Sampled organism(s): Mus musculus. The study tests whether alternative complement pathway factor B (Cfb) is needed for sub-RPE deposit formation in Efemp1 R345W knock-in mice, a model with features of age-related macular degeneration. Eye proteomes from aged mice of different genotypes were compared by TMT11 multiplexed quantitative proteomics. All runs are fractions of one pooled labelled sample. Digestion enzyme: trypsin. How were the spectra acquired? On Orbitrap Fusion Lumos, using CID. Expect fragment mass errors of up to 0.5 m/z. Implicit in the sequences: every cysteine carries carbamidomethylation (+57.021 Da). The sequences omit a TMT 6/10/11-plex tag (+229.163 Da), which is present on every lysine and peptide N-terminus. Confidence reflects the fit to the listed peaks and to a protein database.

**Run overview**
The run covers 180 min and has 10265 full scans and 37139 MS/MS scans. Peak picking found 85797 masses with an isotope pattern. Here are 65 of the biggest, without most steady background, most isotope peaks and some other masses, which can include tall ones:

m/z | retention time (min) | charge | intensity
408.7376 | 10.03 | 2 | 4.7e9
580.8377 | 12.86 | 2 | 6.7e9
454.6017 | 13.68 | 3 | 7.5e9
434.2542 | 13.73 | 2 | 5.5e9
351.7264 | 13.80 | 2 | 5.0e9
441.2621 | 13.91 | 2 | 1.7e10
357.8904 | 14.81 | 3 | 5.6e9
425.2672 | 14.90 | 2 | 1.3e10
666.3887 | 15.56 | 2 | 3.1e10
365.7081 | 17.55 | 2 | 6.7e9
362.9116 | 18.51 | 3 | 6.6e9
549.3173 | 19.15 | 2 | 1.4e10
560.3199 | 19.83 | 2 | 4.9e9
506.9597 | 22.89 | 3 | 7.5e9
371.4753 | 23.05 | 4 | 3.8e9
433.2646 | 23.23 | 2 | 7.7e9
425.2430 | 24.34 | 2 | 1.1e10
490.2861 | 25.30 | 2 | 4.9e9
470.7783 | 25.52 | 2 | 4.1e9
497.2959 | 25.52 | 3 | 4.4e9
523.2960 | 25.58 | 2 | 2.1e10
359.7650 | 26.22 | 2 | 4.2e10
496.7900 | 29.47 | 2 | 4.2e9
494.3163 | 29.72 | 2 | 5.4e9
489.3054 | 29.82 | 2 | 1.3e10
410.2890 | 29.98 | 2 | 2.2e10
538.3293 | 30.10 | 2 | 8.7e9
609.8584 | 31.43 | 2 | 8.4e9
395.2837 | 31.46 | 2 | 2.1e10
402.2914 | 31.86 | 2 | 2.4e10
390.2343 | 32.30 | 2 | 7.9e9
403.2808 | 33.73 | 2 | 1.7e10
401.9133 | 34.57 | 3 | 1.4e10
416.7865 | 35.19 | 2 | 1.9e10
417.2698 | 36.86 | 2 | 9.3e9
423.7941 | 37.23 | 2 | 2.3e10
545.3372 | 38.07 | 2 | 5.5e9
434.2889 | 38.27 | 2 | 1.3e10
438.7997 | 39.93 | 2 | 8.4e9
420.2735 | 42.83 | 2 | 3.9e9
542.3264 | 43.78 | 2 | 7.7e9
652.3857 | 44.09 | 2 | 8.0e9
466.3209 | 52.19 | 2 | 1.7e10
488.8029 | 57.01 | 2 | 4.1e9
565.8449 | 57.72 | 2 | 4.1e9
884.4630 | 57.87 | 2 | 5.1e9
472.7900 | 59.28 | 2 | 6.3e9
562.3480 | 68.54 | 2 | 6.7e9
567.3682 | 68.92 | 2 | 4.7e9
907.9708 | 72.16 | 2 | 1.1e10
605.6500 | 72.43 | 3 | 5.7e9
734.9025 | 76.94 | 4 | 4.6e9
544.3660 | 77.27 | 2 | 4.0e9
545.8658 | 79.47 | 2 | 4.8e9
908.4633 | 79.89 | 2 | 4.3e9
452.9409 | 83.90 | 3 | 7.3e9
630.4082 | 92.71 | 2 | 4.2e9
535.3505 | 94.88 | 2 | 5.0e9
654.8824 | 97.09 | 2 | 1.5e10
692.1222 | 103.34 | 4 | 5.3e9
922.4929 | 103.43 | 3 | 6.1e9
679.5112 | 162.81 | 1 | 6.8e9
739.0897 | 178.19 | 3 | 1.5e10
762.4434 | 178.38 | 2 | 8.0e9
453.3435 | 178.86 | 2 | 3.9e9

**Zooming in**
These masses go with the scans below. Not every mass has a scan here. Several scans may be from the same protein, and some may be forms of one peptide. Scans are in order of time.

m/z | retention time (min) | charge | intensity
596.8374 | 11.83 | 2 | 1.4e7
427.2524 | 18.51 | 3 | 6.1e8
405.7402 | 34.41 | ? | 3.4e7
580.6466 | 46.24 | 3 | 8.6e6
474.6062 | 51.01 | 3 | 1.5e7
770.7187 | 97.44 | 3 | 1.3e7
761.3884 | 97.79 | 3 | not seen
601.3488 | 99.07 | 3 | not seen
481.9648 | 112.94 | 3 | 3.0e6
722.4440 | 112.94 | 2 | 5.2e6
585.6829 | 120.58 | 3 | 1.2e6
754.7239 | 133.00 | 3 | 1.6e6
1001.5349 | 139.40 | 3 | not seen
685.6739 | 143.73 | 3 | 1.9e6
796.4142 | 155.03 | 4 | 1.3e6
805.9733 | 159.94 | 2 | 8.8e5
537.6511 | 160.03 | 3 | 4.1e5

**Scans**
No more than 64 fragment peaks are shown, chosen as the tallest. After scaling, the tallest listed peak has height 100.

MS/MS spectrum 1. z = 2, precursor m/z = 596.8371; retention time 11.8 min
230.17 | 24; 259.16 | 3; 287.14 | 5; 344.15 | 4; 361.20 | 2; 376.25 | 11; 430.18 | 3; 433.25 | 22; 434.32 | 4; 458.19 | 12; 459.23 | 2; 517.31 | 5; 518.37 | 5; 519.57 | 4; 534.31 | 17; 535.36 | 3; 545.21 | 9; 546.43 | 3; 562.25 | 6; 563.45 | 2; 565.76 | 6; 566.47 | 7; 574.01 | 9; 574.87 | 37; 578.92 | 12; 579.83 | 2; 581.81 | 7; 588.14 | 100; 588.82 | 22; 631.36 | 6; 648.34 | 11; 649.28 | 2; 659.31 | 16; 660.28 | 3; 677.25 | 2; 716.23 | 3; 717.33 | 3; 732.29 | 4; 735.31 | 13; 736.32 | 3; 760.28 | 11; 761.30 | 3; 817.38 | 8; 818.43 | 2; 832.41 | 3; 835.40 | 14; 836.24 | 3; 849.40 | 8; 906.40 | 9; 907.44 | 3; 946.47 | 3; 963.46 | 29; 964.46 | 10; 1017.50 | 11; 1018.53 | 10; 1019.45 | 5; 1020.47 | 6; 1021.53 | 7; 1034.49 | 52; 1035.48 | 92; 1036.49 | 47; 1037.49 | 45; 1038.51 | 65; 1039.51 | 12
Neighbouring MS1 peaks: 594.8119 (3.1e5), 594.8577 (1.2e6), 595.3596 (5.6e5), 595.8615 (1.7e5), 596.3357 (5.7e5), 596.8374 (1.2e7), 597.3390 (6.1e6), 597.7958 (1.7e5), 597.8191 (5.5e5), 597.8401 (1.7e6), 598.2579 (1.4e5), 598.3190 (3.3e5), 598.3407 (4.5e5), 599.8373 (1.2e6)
Annotated peaks: 376.25 y1 +K, 433.25 y2 +G, 534.31 y3 +T, 648.34 y4 +N, 735.31 y5 +S, 849.40 y6 +N, 906.40 y7 +G, 287.14 b1 +G, 344.15 b2 +G, 458.19 b3 +N, 545.21 b4 +S, 659.31 b5 +N, 760.28 b6 +T, 817.38 b7 +G, 832.41 y6-NH3, 259.16 a1, 430.18 a3, 732.29 a6, 588.14 parent-H2O++, 588.82 parent-NH3++, 434.32 y2 13C, 459.23 b3 13C, 535.36 y3 13C, 649.28 y4 13C, 660.28 b5 13C, 736.32 y5 13C, 761.30 b6 13C, 818.43 b7 13C, 907.44 y7 13C
Candidate: GGNSNTGK - 99%

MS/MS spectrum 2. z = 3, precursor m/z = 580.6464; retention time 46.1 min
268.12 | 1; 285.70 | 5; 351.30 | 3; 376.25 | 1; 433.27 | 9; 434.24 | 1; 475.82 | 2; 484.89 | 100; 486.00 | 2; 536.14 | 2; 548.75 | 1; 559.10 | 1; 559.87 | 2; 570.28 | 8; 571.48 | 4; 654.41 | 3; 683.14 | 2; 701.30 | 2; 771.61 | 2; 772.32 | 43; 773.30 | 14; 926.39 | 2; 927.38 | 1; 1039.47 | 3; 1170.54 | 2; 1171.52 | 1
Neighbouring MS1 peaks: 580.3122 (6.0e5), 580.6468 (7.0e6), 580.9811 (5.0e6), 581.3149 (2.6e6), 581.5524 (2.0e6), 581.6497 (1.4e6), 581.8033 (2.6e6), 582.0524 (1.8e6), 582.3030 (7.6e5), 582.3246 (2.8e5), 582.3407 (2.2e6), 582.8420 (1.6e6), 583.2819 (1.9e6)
Annotated peaks: 376.25 y1 +K, 433.27 y2 +G, 570.28 y3 +H, 285.70 y3++, 701.30 y4 +M, 351.30 y4++, 484.89 y7++ +PGL, 772.32 b6, 926.39 b8 +PG, 1039.47 b9 +L, 1170.54 b10 +M, 654.41 b11++ +H, 475.82 y7-H2O++, 434.24 y2 13C, 571.48 y3 13C, 773.30 b6 13C, 927.38 b8 13C, 1171.52 b10 13C
Candidate: QQGGGDPGLMHGK - 99%

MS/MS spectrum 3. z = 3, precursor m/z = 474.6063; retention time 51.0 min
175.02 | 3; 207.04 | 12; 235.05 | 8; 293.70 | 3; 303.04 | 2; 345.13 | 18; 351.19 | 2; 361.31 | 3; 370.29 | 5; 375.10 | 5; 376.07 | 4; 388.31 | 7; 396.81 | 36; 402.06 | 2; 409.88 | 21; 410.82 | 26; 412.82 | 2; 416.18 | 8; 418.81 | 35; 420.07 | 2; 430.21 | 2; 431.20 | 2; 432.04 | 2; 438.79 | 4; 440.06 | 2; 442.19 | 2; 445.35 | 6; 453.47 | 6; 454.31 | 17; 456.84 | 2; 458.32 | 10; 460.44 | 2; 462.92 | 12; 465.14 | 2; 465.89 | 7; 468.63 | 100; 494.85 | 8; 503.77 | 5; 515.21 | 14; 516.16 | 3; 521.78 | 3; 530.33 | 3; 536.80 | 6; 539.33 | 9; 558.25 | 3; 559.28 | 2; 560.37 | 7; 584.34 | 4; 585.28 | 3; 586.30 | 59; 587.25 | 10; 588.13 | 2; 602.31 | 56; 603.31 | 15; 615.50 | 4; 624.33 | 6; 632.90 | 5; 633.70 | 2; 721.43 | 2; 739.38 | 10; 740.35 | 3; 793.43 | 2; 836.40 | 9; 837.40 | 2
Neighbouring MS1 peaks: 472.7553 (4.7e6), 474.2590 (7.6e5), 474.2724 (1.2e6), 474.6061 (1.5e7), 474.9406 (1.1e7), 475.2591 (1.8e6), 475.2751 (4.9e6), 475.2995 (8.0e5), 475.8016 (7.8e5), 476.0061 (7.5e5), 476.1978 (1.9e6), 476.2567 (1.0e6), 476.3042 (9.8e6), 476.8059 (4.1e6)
Annotated peaks: 175.02 y1 +R, 416.18 y3 +IQ, 515.21 y4 +V, 602.31 y5 +S, 739.38 y6 +H, 370.29 y6++, 836.40 y7 +P, 418.81 y7++, 539.33 y9++ +LQ, 345.13 b1 +D, 458.32 b2 +L, 586.30 b3 +Q, 410.82 b5++ +PH, 454.31 b6++ +S, 503.77 b7++ +V, 560.37 b8++ +I, 624.33 b9++ +Q, 584.34 y5-H2O, 409.88 y7-H2O++, 494.85 b7-H2O++, 430.21 a2, 558.25 a3, 468.63 parent-H2O+++, 516.16 y4 13C, 587.25 b3 13C, 603.31 y5 13C, 740.35 y6 13C, 837.40 y7 13C
Candidate: DLQPHSVIQR - 99%

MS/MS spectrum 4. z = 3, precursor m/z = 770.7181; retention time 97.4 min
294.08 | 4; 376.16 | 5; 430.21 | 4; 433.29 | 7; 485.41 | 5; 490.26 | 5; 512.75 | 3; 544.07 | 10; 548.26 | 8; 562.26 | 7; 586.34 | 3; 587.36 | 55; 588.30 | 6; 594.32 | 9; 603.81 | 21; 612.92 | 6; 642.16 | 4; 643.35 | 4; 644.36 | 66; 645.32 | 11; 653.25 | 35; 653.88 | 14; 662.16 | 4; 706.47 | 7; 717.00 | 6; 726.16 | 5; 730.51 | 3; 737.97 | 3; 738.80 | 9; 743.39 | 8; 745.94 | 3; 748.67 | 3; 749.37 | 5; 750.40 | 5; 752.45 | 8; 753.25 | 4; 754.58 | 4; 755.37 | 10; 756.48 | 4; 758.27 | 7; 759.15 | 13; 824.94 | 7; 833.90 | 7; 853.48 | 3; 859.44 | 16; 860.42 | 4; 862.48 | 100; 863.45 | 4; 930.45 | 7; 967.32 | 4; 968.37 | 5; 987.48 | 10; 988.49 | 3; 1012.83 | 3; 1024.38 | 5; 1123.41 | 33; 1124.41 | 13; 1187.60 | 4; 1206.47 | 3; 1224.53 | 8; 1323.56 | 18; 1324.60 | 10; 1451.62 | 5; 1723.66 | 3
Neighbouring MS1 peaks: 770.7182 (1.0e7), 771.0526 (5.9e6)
Annotated peaks: 376.16 y1 +K, 433.29 y2 +G, 490.26 y3 +G, 587.36 y4 +P, 644.36 y5 +G, 859.44 y7 +SQ, 430.21 y7++, 987.48 y8 +Q, 544.07 y9++ +V, 1187.60 y10 +T, 594.32 y10++, 745.94 y13++ +M(ox)GV, 967.32 b5, 1024.38 b6 +G, 1123.41 b7 +V, 1224.53 b8 +T, 612.92 b8++, 1323.56 b9 +V, 1451.62 b10 +Q, 833.90 b12++ +SQ, 1723.66 b13 +G, 862.48 b13++, 755.37 y6-NH3, 1206.47 b8-H2O, 603.81 b8-H2O++, 653.25 b9-H2O++, 824.94 b12-H2O++, 853.48 b13-H2O++, 930.45 b15-H2O++, 588.30 y4 13C, 645.32 y5 13C, 756.48 y6-NH3 13C, 860.42 y7 13C, 988.49 y8 13C, 1124.41 b7 13C, 1324.60 b9 13C
Candidate: EDQW(diox)M(ox)GVTVQSQGPGGK - 85%; none of these - 15%

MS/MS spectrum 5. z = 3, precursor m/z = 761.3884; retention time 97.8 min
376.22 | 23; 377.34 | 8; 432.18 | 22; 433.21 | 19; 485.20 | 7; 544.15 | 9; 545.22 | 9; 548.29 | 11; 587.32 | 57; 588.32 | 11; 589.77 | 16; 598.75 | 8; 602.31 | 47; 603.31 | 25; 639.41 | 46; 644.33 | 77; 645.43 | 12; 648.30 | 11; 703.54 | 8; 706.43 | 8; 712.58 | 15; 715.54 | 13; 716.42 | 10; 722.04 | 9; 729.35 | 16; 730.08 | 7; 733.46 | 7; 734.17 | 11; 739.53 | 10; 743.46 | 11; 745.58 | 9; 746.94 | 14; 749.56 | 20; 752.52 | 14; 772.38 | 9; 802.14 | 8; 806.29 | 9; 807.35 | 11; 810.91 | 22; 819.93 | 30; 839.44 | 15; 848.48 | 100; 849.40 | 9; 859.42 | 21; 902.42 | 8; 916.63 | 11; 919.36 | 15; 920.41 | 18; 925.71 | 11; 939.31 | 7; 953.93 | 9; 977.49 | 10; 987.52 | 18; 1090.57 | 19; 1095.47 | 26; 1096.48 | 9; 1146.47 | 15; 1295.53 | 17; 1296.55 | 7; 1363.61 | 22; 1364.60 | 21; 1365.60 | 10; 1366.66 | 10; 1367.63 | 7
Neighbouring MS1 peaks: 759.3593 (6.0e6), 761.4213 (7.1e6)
Compared with scan 4, this peptide measures about 27.99 Da lighter. Recurring here: that scan's y1, y2, y4, y5, y7 and y8. Moved by the same mass, divided by the ion's charge: that scan's b5 to 939.31, b7 to 1095.47, b8++ to 598.75, b9 to 1295.53, b12++ to 819.93.
Annotated peaks: 376.22 y1 +K, 433.21 y2 +G, 587.32 y4 +PG, 644.33 y5 +G, 772.38 y6 +Q, 859.42 y7 +S, 987.52 y8 +Q, 602.31 b3 +EDQ, 939.31 b5 +W(kyn)M(ox), 1095.47 b7 +GV, 598.75 b8++ +T, 1295.53 b9 +V, 648.30 b9++, 712.58 b10++ +Q, 819.93 b12++ +SQ, 848.48 b13++ +G, 925.71 b15++ +PG, 485.20 y8-H2O++, 589.77 b8-H2O++, 639.41 b9-H2O++, 703.54 b10-H2O++, 746.94 b11-H2O++, 810.91 b12-H2O++, 839.44 b13-H2O++, 377.34 y1 13C, 588.32 y4 13C, 603.31 b3 13C, 645.43 y5 13C, 1096.48 b7 13C, 1296.55 b9 13C
Candidate: EDQW(kyn)M(ox)GVTVQSQGPGGK - 90%

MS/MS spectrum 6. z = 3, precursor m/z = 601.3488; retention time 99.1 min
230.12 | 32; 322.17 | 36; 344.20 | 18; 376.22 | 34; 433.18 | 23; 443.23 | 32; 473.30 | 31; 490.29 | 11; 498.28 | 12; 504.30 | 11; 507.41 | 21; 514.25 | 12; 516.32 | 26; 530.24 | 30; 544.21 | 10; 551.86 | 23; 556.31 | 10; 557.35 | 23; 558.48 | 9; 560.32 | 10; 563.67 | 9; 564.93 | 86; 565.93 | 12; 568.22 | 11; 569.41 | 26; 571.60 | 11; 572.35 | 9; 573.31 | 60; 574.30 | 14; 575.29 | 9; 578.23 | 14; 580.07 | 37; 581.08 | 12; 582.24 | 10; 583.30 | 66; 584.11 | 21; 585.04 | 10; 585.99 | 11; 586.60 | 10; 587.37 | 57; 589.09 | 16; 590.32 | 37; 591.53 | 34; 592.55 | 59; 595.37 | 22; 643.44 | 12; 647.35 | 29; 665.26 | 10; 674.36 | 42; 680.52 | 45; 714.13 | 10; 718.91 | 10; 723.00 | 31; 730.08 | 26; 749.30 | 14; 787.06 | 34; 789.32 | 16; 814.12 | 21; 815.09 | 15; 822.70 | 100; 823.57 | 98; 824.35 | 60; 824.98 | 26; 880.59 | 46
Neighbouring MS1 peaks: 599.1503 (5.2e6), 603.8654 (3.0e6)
Annotated peaks: 376.22 y1 +K, 490.29 y2 +N, 587.37 y3 +P, 674.36 y4 +S, 789.32 y5 +D, 473.30 y6++ +R, 530.24 y7++ +I, 578.23 y8++ +P, 680.52 y10++ +FG, 730.08 y11++ +V, 344.20 b1 +N, 443.23 b2 +V, 590.32 b3 +F, 647.35 b4 +G, 507.41 b7++ +PIR, 564.93 b8++ +D, 714.13 b11++ +SPN, 572.35 b3-H2O, 573.31 b3-NH3, 498.28 b7-H2O++, 569.41 y8-H2O++ or y3-H2O, 595.37 parent-H2O+++, 574.30 b3-NH3 13C
Candidate: NVFGPIRDSPNK - 99%

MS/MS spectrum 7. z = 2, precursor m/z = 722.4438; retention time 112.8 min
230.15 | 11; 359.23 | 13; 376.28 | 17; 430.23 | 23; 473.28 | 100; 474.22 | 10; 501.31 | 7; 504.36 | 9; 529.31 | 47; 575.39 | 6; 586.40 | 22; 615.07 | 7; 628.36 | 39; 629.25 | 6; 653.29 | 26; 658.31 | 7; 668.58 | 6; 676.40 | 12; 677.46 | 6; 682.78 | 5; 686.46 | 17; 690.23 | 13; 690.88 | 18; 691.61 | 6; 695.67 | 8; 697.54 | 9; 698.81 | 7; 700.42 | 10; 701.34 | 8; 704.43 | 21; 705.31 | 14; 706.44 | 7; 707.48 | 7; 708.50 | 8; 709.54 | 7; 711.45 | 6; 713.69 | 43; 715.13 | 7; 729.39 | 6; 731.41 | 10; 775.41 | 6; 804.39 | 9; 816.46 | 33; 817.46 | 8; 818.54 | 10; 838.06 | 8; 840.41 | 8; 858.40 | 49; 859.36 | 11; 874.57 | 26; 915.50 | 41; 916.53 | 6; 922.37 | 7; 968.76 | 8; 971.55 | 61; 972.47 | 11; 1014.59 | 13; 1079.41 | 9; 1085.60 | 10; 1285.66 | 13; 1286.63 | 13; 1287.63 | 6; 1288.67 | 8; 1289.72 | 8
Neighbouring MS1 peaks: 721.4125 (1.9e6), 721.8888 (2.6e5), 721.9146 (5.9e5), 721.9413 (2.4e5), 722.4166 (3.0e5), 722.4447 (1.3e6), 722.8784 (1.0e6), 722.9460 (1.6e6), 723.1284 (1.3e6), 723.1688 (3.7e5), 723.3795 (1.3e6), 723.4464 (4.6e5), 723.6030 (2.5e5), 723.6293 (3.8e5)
Annotated peaks: 376.28 y1 +K, 473.28 y2 +P, 586.40 y3 +I, 816.46 y5 +TE, 915.50 y6 +V, 1014.59 y7 +V, 1085.60 y8 +A, 359.23 b1 +E, 430.23 b2 +A, 529.31 b3 +V, 628.36 b4 +V, 729.39 b5 +T, 858.40 b6 +E, 971.55 b7 +I, 711.45 b5-H2O, 840.41 b6-H2O, 501.31 a3, 713.69 parent-H2O++, 474.22 y2 13C, 629.25 b4 13C, 817.46 y5 13C, 859.36 b6 13C, 916.53 y6 13C, 972.47 b7 13C
Candidate: EAVVTEIPK - 99%

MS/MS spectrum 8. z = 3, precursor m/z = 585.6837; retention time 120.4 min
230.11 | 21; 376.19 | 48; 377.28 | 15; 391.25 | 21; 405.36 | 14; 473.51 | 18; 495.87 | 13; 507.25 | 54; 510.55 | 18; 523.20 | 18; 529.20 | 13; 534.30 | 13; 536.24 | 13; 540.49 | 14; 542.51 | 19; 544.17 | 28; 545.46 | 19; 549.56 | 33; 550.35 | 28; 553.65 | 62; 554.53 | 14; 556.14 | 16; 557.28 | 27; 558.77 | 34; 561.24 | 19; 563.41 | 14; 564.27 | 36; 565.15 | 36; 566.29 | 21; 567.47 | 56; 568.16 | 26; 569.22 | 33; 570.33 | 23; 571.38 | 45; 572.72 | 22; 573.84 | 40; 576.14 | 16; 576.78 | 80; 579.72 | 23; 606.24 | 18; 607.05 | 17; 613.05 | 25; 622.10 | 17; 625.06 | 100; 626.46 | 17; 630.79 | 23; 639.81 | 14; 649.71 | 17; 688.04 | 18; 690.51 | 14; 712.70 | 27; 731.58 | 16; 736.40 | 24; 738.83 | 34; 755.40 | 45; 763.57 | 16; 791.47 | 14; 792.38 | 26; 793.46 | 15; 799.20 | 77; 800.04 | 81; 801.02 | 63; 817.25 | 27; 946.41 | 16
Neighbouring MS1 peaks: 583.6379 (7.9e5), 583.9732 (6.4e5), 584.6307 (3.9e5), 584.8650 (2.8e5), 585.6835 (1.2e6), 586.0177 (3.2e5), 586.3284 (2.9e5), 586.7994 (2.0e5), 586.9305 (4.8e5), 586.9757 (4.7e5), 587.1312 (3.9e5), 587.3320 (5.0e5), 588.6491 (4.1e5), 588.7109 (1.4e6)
Annotated peaks: 376.19 y1 +K, 507.25 y2 +M, 736.40 y4 +ND, 946.41 y6 +PI, 405.36 b6++, 510.55 b8++ +PI, 567.47 b9++ +N, 625.06 b10++ +D, 690.51 b11++ +M, 377.28 y1 13C
Candidate: GGRVPLPINDMK - 90%

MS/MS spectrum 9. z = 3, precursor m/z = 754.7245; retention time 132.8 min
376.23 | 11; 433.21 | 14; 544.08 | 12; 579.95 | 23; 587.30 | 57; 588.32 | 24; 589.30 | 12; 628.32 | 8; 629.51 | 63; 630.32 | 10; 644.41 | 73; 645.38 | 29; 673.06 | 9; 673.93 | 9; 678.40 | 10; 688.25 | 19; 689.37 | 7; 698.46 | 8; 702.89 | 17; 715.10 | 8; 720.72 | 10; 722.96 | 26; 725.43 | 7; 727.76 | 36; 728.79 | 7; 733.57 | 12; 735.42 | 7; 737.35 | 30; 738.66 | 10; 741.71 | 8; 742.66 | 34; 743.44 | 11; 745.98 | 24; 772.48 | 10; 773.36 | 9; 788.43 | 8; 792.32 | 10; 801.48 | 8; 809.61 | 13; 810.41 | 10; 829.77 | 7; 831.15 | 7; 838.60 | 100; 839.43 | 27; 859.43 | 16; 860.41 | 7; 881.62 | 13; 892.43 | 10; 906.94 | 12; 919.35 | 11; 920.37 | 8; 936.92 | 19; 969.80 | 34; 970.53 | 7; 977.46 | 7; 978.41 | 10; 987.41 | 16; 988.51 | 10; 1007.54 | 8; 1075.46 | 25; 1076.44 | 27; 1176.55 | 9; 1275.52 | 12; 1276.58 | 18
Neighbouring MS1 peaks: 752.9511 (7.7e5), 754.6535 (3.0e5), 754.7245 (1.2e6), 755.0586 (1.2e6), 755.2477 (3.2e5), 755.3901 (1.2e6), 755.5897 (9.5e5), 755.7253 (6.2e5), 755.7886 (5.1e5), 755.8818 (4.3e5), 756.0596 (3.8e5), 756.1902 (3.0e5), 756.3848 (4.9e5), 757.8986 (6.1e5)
Relative to scan 5, this peptide measures about 19.99 Da lighter. The peaks in common include scan 5's y1, y2, y4, y5, y6, y7 and y8. Shifted by that mass, divided by the ion's charge: that scan's b5 to 919.35, b7 to 1075.46, b9 to 1275.52, b13++ to 838.60.
Annotated peaks: 376.23 y1 +K, 433.21 y2 +G, 587.30 y4 +PG, 644.41 y5 +G, 772.48 y6 +Q, 859.43 y7 +S, 987.41 y8 +Q, 544.08 y9++ +V, 831.15 y14++, 788.43 b4, 919.35 b5 +M, 1075.46 b7 +GV, 1176.55 b8 +T, 1275.52 b9 +V, 745.98 b11++ +QS, 838.60 b13++ +QG, 970.53 y8-NH3, 579.95 b8-H2O++, 629.51 b9-H2O++, 588.32 y4 13C, 645.38 y5 13C, 860.41 y7 13C, 920.37 b5 13C, 988.51 y8 13C
Candidate: EDQWMGVTVQSQGPGGK - 99%

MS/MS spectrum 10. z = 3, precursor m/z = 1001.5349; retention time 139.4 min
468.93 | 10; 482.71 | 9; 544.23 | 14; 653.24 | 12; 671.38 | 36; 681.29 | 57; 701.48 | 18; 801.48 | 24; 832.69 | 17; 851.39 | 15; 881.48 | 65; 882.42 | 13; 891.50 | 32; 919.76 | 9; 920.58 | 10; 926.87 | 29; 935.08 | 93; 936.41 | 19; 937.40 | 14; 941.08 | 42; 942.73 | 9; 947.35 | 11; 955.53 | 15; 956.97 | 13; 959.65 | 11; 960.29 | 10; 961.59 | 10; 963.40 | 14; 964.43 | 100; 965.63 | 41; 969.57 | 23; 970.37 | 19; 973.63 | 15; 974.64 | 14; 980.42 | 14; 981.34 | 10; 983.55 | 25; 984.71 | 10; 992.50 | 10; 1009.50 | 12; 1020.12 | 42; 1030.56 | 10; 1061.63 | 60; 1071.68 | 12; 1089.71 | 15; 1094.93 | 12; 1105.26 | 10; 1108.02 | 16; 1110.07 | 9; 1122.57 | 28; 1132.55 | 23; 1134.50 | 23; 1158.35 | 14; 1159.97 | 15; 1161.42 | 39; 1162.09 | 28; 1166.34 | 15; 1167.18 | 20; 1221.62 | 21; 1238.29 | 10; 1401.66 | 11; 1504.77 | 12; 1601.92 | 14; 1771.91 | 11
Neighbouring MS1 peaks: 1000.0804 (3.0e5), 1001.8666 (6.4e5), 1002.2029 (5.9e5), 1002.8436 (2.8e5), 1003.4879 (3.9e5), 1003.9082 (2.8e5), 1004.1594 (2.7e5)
Annotated peaks: 671.38 y6, 881.48 y8 +PL, 1009.50 y9 +Q, 1122.57 y10 +I, 1221.62 y11 +V, 1504.77 y14 +PGE, 1601.92 y15 +P, 801.48 y15++, 1771.91 y17 +P(ox)G, 935.08 y18++ +P, 963.40 y19++ +G, 1020.12 y20++ +P(ox), 1105.26 y22++ +GL, 1161.42 y23++ +P(ox), 544.23 b4, 681.29 b5 +H, 851.39 b7 +P(ox)G, 964.43 b8 +L, 482.71 b8++, 1134.50 b10 +P(ox)G, 1401.66 b13 +PP(ox)G, 701.48 b13++, 891.50 b17++, 941.08 b18++ +V, 1061.63 b20++ +IQ, 1110.07 b21++ +P, 992.50 y9-NH3, 936.41 a8, 653.24 y6-H2O or a5, 882.42 y8 13C, 965.63 b8 13C
Candidate: GEAGHP(ox)GLP(ox)GPP(ox)GPPGEVIQPLPIQASR - 70%; none of these - 30%

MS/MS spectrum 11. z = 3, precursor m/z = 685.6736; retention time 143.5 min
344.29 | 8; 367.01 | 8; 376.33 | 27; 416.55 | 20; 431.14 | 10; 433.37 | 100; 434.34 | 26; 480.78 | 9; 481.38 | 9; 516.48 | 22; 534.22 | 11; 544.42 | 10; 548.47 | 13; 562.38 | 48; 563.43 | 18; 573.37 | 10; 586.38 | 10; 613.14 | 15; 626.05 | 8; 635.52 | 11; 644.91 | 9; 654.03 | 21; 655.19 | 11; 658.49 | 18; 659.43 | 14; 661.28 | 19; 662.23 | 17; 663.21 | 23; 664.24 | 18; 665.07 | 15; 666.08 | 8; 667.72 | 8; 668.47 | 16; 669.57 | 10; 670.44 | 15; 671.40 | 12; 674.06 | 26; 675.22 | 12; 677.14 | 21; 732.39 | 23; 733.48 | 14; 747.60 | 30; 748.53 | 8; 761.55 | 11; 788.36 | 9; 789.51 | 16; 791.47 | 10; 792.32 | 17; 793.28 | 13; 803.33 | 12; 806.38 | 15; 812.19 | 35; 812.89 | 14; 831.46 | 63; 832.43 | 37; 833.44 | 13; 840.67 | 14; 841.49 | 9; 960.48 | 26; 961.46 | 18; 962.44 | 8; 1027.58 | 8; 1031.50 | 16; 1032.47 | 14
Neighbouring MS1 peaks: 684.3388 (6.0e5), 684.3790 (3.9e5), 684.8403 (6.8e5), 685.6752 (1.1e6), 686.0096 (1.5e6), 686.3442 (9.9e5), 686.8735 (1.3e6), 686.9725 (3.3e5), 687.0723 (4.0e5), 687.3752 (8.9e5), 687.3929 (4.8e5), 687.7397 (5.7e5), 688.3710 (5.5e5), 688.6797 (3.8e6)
Annotated peaks: 376.33 y1 +K, 433.37 y2 +G, 562.38 y3 +E, 806.38 y5 +DE, 548.47 y7++ +AW(diox), 344.29 b1 +N, 661.28 b4 +LGM(ox), 732.39 b5 +A, 831.46 b6 +V, 960.48 b7 +E, 480.78 b7++, 1031.50 b8 +A, 516.48 b8++, 747.60 b11++ +W(diox)DE, 812.19 b12++ +E, 840.67 b13++ +G, 788.36 y5-H2O, 434.34 y2 13C, 563.43 y3 13C, 832.43 b6 13C, 961.46 b7 13C
Candidate: NLGM(ox)AVEAW(diox)DEEGK - 90%

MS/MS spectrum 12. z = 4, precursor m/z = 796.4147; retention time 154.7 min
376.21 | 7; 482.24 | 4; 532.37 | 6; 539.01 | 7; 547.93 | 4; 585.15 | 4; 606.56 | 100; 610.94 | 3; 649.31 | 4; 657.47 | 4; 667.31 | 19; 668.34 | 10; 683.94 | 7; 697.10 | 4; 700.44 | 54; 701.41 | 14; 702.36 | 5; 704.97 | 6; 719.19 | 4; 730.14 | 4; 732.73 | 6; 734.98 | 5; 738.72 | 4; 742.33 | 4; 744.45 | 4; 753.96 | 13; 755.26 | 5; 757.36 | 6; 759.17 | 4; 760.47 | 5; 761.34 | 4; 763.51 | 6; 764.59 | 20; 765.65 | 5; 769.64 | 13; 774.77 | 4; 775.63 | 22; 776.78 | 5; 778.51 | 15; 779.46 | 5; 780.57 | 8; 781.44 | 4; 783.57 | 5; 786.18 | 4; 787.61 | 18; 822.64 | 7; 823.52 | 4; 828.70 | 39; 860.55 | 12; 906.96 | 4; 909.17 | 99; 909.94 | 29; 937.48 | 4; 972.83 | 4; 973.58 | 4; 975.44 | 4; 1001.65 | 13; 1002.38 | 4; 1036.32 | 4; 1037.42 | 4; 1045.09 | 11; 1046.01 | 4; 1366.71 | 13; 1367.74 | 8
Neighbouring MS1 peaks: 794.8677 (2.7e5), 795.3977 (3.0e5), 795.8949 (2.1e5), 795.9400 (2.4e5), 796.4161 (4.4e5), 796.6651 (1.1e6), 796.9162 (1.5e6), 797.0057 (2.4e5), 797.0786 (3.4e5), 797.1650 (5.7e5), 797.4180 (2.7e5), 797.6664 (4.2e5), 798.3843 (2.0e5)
Annotated peaks: 376.21 y1 +K, 532.37 y2 +R, 860.55 y12++, 909.17 y13++ +P, 606.56 y13+++, 1001.65 y15++ +GQ, 1045.09 y16++ +S, 828.70 y20+++, 700.44 b4, 1366.71 b11, 937.48 y5-NH3, 780.57 b5-NH3 or b13++, 701.41 b4 13C, 1367.74 b11 13C
Candidate: LQTQPPSLSGQPPM(ox)YSGTLDCFRK - 99%

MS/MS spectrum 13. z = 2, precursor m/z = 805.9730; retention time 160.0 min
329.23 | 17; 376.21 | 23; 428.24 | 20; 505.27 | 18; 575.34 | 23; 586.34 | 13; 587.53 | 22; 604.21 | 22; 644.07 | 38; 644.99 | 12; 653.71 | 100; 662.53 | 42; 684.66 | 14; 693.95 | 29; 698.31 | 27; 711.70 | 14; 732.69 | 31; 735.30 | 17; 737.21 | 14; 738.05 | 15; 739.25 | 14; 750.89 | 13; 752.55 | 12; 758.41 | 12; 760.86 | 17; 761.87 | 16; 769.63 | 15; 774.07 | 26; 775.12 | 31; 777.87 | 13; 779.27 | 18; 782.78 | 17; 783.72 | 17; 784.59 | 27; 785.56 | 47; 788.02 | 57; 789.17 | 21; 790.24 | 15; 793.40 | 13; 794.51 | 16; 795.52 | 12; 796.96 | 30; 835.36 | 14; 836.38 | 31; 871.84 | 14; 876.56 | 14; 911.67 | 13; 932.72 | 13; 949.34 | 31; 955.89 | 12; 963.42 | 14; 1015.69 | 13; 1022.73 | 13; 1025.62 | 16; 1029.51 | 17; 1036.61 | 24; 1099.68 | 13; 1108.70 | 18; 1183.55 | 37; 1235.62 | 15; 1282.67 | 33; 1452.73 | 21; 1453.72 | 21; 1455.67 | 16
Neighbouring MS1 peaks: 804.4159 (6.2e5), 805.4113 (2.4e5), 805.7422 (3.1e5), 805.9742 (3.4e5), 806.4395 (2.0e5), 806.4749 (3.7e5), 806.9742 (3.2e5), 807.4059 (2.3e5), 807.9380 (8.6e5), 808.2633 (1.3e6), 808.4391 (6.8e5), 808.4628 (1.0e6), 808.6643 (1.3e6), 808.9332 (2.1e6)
Annotated peaks: 376.21 y1 +K, 505.27 y2 +E, 735.30 y4 +TE, 836.38 y5 +T, 949.34 y6 +L, 1036.61 y7 +S, 1183.55 y8 +F, 1282.67 y9 +V, 329.23 b1 +V, 428.24 b2 +V, 575.34 b3 +F, 662.53 b4 +S, 876.56 b6 +LT, 1235.62 b9 +TEE, 796.96 parent-H2O++
Candidate: VVFSLTTEEK - 99%

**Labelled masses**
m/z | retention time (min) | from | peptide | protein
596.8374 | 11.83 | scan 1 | GGNSNTGK | Coch
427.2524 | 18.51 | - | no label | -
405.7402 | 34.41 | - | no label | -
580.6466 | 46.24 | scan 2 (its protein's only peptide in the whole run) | QQGGGDPGLMHGK | Rdh14 (rests on one peptide)
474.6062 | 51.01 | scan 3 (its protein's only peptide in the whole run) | DLQPHSVIQR | Nrip2 (rests on one peptide)
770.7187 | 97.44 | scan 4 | EDQW(diox)M(ox)GVTVQSQGPGGK | Itga6
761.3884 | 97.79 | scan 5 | EDQW(kyn)M(ox)GVTVQSQGPGGK | Itga6
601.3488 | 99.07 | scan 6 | NVFGPIRDSPNK | Coch
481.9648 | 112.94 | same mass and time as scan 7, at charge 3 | EAVVTEIPK | Hspd1
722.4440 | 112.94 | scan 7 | EAVVTEIPK | Hspd1
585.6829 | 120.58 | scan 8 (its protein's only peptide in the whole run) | GGRVPLPINDMK | Sgce (rests on one peptide)
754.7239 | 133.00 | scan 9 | EDQWMGVTVQSQGPGGK | Itga6
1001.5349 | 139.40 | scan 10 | GEAGHP(ox)GLP(ox)GPP(ox)GPPGEVIQPLPIQASR (uncertain) | Col5a1, if the peptide is right
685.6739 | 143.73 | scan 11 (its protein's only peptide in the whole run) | NLGM(ox)AVEAW(diox)DEEGK | Aacs (rests on one peptide)
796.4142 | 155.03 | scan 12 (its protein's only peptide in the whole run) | LQTQPPSLSGQPPM(ox)YSGTLDCFRK | Slc25a20 (rests on one peptide)
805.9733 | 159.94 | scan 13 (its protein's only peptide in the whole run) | VVFSLTTEEK | Ttc5 (rests on one peptide)
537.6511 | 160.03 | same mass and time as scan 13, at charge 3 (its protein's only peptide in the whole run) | VVFSLTTEEK | Ttc5 (rests on one peptide)

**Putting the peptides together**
- Scans 1 and 6: 2 peptides of Cochlin (Coch, Q62507). These scans cover residues 241-248 and 458-469 of its 552 residues.